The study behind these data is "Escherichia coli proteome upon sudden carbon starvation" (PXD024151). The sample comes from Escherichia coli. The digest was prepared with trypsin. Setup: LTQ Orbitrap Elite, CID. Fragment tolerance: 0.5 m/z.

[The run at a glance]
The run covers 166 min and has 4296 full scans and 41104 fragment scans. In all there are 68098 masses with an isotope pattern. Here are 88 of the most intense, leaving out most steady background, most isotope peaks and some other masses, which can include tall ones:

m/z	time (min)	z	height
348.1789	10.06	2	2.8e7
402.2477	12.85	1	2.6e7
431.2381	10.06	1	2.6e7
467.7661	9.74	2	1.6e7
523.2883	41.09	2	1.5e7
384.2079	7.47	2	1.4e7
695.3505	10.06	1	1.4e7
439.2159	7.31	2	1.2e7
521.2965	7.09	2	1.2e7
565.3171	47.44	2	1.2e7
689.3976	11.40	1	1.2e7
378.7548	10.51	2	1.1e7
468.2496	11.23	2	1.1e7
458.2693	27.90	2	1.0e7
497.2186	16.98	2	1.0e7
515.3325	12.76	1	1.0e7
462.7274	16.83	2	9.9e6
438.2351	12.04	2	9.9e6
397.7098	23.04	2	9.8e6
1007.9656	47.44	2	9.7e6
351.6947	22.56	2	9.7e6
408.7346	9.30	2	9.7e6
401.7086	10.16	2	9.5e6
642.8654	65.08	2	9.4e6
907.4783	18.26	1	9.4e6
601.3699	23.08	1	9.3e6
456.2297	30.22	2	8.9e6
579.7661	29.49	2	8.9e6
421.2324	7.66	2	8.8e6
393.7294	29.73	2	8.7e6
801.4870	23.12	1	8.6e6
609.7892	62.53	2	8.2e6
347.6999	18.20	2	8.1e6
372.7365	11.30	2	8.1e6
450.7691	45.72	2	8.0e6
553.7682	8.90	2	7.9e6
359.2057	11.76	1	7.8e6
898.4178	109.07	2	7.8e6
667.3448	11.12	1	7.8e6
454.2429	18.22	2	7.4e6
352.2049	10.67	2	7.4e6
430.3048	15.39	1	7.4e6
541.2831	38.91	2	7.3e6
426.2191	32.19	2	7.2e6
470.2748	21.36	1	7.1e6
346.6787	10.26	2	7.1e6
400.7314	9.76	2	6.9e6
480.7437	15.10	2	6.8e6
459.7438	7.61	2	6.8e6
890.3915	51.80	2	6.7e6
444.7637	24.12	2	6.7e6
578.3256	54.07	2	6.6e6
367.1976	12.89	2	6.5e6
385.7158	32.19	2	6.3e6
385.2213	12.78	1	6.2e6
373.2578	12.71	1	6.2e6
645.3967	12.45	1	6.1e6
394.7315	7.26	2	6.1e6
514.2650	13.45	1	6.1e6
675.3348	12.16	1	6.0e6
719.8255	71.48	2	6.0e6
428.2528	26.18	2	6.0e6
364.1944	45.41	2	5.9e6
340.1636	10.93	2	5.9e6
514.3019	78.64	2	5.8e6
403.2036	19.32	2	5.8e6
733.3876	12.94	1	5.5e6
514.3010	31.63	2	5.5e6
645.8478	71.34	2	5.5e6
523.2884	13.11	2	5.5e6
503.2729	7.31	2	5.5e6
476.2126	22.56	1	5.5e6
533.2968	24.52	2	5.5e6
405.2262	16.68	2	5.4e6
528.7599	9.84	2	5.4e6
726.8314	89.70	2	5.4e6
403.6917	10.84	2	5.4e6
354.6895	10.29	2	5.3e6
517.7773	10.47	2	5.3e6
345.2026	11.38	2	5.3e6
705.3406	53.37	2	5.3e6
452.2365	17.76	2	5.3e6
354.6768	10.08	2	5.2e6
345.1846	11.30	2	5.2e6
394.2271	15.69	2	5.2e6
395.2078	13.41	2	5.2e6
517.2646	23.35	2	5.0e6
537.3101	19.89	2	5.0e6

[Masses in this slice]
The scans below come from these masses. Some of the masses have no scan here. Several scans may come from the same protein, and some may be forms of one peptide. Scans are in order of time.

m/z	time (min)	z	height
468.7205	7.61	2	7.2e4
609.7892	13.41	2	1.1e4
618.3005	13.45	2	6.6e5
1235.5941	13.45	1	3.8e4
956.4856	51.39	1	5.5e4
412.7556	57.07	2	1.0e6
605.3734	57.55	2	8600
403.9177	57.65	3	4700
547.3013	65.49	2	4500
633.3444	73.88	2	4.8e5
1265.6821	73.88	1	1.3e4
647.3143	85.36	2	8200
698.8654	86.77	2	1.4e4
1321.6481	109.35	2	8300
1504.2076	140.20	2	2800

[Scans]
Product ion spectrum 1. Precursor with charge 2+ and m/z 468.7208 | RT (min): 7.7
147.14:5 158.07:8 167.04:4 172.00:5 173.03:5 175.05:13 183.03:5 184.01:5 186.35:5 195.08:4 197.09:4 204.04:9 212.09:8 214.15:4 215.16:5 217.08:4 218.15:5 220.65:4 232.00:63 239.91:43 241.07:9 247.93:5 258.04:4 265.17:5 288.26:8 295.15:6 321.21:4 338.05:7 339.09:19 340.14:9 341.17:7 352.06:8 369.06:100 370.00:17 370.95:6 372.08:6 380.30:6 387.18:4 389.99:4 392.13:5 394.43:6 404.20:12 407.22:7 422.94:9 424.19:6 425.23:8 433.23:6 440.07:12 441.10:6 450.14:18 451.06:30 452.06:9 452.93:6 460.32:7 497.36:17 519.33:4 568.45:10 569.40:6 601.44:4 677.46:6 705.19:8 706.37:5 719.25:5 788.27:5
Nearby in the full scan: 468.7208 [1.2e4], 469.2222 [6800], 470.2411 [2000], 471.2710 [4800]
What each peak is: 369.06: b3 or y3, 232.00: y2, 239.91: b2, 497.36: y4, 175.05: y1, 404.20: y7-H2O++, 440.07: b4, 568.45: y5 or b5, 422.94: b4-NH3, 158.07: y1-NH3, 705.19: b6, 212.09: a2
Sequence: (-17.03)-QQEAQHGR (secure)
From: DNA-cytosine methyltransferase (dcm, P0AEE0)

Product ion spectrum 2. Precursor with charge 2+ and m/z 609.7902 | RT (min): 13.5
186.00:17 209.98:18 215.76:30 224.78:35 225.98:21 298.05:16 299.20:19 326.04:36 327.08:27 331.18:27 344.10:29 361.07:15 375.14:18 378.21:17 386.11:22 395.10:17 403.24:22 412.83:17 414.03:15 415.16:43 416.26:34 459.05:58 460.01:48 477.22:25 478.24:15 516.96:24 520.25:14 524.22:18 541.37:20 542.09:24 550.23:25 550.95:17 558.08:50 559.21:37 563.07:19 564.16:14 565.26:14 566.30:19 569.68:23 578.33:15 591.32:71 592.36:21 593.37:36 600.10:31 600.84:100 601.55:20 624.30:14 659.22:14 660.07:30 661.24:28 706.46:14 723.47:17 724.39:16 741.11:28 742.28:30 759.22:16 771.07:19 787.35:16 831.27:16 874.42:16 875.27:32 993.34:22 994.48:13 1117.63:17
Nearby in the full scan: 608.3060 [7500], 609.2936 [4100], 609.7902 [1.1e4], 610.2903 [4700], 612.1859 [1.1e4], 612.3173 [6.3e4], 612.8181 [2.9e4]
What each peak is: no ion series assigned
Sequence: no reliable match

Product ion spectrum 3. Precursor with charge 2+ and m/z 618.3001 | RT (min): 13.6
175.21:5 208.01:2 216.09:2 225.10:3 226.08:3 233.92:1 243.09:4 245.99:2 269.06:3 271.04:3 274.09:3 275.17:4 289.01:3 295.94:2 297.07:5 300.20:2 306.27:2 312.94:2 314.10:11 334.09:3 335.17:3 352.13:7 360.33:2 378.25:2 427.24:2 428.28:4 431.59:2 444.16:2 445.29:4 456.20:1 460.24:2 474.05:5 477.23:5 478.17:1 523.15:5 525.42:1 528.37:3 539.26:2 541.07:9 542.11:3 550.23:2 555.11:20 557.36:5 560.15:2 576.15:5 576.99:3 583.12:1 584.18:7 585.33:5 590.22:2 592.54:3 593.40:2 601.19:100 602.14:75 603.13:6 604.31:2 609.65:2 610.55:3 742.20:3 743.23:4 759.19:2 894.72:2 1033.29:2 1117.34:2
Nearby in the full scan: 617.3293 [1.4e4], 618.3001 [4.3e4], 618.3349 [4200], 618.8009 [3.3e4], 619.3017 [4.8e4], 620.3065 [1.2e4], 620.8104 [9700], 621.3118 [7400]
What each peak is: 541.07: b6-H2O, 477.23: y4, 576.15: y5, 243.09: b3, 225.10: b3-H2O, 742.20: b8-NH3, 478.17: y4 iso1
Sequence: ANGTSQTVKDNT (probable)
From: UPF0339 protein YegP (yegP, P76402)

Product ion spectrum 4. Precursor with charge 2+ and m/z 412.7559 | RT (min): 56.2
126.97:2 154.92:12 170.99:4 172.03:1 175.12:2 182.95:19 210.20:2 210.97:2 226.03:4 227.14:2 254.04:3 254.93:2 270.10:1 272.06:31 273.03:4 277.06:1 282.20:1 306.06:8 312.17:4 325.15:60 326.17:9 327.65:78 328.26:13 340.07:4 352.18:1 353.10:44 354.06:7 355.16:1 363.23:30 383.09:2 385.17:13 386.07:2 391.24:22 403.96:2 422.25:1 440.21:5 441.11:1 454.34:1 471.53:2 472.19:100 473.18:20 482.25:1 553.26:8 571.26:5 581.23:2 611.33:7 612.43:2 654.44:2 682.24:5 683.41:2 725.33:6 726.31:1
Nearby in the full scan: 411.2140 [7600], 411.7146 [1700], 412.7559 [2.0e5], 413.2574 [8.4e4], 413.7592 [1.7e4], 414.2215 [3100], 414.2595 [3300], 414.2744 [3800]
What each peak is: 272.06: y2, 328.26: b3, 553.26: b5, 254.04: y2-H2O, 175.12: y1
Sequence: LITPQPR (probable)
From: Uncharacterized HTH-type transcriptional regulator YjiR (yjiR, P39389)

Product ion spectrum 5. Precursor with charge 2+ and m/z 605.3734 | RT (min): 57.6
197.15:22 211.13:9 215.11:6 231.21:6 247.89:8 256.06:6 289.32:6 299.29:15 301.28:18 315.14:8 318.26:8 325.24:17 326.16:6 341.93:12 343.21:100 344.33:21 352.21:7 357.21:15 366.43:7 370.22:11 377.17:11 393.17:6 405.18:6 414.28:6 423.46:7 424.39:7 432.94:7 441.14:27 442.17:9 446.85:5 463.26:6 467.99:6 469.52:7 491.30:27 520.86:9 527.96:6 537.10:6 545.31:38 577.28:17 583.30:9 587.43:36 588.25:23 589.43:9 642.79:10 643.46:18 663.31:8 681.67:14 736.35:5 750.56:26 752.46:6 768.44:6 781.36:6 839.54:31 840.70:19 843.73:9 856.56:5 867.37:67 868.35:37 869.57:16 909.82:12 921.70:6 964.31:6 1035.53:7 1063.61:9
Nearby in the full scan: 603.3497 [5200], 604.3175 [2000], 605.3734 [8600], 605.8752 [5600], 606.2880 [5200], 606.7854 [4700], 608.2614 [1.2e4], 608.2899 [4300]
What each peak is: 343.21: y3, 867.37: b9, 868.35: b9 iso1, 750.56: b8-H2O, 301.28: b3, 325.24: y3-H2O, 681.67: b7 or y7-H2O, 909.82: y9, 370.22: a4, 1063.61: b11, 768.44: b8
Sequence: SGRPLAVSVPVK (secure)
From: Peptidoglycan D,D-transpeptidase FtsI (ftsI, P0AD69)

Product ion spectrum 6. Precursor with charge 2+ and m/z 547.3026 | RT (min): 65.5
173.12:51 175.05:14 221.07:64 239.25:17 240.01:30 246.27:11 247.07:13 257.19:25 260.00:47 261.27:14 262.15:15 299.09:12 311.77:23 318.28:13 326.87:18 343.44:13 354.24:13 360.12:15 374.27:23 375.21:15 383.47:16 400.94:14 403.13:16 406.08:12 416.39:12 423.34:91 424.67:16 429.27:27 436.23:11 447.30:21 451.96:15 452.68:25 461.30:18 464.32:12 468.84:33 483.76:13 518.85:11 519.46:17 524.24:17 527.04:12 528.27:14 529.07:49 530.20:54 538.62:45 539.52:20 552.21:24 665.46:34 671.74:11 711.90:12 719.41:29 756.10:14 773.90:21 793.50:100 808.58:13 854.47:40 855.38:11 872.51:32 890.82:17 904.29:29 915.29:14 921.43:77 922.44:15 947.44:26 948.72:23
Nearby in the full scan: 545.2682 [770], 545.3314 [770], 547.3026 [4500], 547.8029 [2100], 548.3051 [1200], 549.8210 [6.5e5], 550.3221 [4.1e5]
What each peak is: 793.50: y6, 423.34: y3, 921.43: y7, 173.12: b2, 260.00: y2, 538.62: parent-H2O++, 665.46: y5, 429.27: b4, 947.44: b8, 552.21: y4, 461.30: y7++, 524.24: b5-H2O, 922.44: y7 iso1
Sequence: TAQQLEYLK (secure)
From: Adenine phosphoribosyltransferase (apt, Q8XD48)

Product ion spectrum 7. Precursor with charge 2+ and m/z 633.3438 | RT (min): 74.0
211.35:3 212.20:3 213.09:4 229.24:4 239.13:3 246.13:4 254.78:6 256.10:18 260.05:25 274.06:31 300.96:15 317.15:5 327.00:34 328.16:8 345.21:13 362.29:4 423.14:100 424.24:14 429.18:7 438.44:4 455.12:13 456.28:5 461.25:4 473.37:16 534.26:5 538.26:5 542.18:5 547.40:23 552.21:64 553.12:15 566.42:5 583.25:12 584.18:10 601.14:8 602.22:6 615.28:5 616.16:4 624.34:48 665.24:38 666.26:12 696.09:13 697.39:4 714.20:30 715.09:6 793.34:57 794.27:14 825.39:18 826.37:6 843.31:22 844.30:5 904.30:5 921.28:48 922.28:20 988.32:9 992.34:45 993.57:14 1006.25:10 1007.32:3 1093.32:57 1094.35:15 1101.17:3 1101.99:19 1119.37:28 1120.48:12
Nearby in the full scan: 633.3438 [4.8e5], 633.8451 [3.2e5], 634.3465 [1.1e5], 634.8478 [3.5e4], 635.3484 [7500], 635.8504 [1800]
Compared with scan 6, this peptide measures about 172.08 Da heavier. Recurring here: scan 6's y2, y3, y4, y5, y6, y7 and y7++. Shifted by that mass: that scan's b2 to 345.21 (b4 here), b4 to 601.14 (b6 here), b8 to 1119.37 (b10 here).
What each peak is: 423.14: y3, 552.21: y4, 1093.32: y9, 793.34: y6, 921.28: y7, 624.34: parent-H2O++, 992.34: y8, 665.24: y5, 327.00: b4-H2O, 274.06: b3, 714.20: b7, 1119.37: b10, 260.05: y2, 547.40: y9++, 843.31: b8, 922.28: y7 iso1, 256.10: b3-H2O, 825.39: b8-H2O, 1094.35: y9 iso1, 553.12: y4 iso1, 424.24: y3 iso1, 794.27: y6 iso1, 455.12: b5-H2O, 345.21: b4, 696.09: b7-H2O, 666.26: y5 iso1, 583.25: b6-H2O or y10++, 1120.48: b10 iso1, 1006.25: b9, 988.32: b9-H2O, 601.14: b6, 715.09: b7 iso1, 456.28: b5-H2O iso1, 904.30: y7-NH3, 317.15: a4, 844.30: b8 iso1, 534.26: y4-H2O, 246.13: a3, 461.25: y7++, 697.39: b7-NH3, 1007.32: b9 iso1
Sequence: TATAQQLEYLK (secure)
From: Adenine phosphoribosyltransferase (apt, Q8XD48)

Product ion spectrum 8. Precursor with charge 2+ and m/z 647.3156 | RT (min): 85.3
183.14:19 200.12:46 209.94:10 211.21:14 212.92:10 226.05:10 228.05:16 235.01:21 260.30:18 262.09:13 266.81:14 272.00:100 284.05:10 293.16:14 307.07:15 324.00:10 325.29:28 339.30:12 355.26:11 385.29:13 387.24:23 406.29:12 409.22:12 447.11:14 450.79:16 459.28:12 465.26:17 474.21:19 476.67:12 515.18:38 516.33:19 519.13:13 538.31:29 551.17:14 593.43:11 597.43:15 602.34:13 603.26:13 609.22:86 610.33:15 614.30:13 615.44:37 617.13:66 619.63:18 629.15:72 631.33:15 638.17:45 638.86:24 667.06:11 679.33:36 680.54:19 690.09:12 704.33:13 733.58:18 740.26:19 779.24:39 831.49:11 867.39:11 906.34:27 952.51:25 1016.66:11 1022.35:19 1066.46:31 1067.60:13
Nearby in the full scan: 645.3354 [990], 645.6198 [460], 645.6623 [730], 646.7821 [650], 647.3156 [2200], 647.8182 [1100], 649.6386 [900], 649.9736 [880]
What each peak is: 609.22: y5, 200.12: a2, 638.17: parent-H2O++, 1066.46: y9, 538.31: y4, 952.51: y8, 740.26: y6, 260.30: y2, 228.05: b2, 610.33: y5 iso1, 211.21: b2-NH3, 1067.60: y9 iso1, 476.67: y8++, 406.29: y3-NH3, 324.00: b3-H2O
Sequence: QVNPDMADYIK (secure)
From: Peptidoglycan D,D-transpeptidase FtsI (ftsI, P0AD69)

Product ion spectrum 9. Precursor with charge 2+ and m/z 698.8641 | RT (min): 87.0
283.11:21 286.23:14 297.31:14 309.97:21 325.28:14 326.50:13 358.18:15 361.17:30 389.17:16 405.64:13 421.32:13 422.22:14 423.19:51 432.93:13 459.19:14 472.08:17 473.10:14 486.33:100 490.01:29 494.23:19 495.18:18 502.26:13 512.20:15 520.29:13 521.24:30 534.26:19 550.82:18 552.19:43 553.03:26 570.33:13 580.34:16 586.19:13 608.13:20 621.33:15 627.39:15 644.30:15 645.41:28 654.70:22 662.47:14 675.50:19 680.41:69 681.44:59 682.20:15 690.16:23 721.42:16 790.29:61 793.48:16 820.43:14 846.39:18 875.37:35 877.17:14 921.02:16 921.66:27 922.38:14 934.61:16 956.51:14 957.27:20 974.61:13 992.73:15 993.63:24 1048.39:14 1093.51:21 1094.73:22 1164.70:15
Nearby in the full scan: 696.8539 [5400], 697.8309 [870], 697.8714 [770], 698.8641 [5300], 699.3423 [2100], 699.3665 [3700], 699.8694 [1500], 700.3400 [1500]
Against scan 7, the neutral mass is about 131.04 Da heavier. Recurring here: that scan's y3, y4, y6 and y9.
What each peak is: 423.19: y3, 552.19: y4, 1093.51: y9, 534.26: y4-H2O, 793.48: y6, 1164.70: y10, 586.19: b6-H2O
Sequence: MTATAQQLEYLK (secure)
From: Adenine phosphoribosyltransferase (apt, Q8XD48)

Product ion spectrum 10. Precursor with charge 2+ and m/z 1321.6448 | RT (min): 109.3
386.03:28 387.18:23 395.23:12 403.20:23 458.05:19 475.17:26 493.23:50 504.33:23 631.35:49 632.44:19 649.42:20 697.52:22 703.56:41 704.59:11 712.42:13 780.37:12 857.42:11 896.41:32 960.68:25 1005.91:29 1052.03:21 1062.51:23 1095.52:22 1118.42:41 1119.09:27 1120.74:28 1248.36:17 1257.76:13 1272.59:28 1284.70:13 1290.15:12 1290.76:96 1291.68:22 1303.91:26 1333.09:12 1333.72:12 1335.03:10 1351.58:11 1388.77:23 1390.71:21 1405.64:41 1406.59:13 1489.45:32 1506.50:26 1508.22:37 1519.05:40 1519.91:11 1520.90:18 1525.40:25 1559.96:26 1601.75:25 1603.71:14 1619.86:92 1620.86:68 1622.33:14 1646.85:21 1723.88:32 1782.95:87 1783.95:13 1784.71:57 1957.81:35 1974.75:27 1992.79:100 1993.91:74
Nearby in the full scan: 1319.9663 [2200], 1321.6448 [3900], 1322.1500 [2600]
What each peak is: 1992.79: y19, 1290.76: y13, 1619.86: y16, 1782.95: y17, 1993.91: y19 iso1, 1620.86: y16 iso1, 493.23: a5, 631.35: b6-H2O, 1118.42: y11, 703.56: y14++, 1405.64: y14, 1519.05: y15, 1272.59: y13-H2O, 1601.75: y16-H2O, 960.68: y9, 403.20: b4-NH3, 1388.77: y14-NH3, 504.33: b5-NH3, 1291.68: y13 iso1, 1095.52: a10, 1390.71: b13-H2O, 649.42: b6, 1406.59: y14 iso1, 1783.95: y17 iso1, 1333.72: b12-H2O, 1351.58: b12, 1519.91: y15 iso1
Sequence: QFSGTQPLYTLDGDGTLTNNQSGVK selected as M+1 (favoured); alternatively QFSGTQPLYTLDGDGTLTNN(+0.98)QSGVK (outside chance)
From: Maltose/maltodextrin transport system permease protein MalF (malF, Q7A937)

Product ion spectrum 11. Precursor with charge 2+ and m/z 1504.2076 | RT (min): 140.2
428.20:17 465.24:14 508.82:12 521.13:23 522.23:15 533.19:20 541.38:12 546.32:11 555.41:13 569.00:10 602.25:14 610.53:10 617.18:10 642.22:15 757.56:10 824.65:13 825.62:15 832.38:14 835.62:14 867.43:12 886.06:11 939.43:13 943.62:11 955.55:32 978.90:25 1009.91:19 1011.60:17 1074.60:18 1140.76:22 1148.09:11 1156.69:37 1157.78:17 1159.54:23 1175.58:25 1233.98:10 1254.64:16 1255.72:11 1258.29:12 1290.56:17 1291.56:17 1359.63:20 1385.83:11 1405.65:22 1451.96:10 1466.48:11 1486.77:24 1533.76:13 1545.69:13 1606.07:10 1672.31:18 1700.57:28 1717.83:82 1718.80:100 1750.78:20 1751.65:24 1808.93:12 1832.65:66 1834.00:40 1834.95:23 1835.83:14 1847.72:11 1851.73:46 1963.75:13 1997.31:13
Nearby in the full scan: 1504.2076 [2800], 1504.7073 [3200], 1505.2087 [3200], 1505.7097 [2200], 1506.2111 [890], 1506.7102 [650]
What each peak is: 1718.80: y15 iso1, 1717.83: y15, 1832.65: y16, 1851.73: b17, 1834.00: b17-H2O, 1156.69: y10, 955.55: b9, 1175.58: b11, 1751.65: b16 iso1, 1834.95: b17-H2O iso1, 521.13: y4, 1750.78: b16, 1359.63: a13 or y24-H2O++, 1291.56: b12 iso1, 1290.56: b12, 1157.78: y10 iso1, 1533.76: y13
Sequence: AAENLQSLQGYDPSEFTFANGVFC(+57.02)DVK (probable)
From: Uncharacterized protein YcgJ (ycgJ, P76001)

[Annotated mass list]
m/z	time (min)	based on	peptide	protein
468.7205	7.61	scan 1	(-17.03)-QQEAQHGR	dcm
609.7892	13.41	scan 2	unlabelled	-
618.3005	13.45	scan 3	ANGTSQTVKDNT	yegP
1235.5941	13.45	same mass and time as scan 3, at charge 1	ANGTSQTVKDNT	yegP
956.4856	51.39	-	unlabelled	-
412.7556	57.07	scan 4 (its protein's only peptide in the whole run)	LITPQPR	yjiR (rests on one peptide)
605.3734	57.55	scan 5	SGRPLAVSVPVK	ftsI
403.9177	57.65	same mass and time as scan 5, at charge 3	SGRPLAVSVPVK	ftsI
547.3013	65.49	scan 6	TAQQLEYLK	apt
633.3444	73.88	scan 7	TATAQQLEYLK	apt
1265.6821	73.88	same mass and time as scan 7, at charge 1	TATAQQLEYLK	apt
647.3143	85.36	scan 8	QVNPDMADYIK	ftsI
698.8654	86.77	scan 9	MTATAQQLEYLK	apt
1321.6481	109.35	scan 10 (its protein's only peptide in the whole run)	QFSGTQPLYTLDGDGTLTNNQSGVK selected as M+1 (modification uncertain)	malF (rests on one peptide)
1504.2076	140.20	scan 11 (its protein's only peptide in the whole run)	AAENLQSLQGYDPSEFTFANGVFC(+57.02)DVK	ycgJ (rests on one peptide)

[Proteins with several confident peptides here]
- Scans 5 and 8: 2 peptides of Peptidoglycan D,D-transpeptidase FtsI (ftsI, P0AD69). These scans cover residues 78-89 and 142-152 of its 588 residues.
- Scans 6, 7 and 9: 3 peptides of Adenine phosphoribosyltransferase (apt, Q8XD48). These scans cover residues 1-12 of its 183 residues.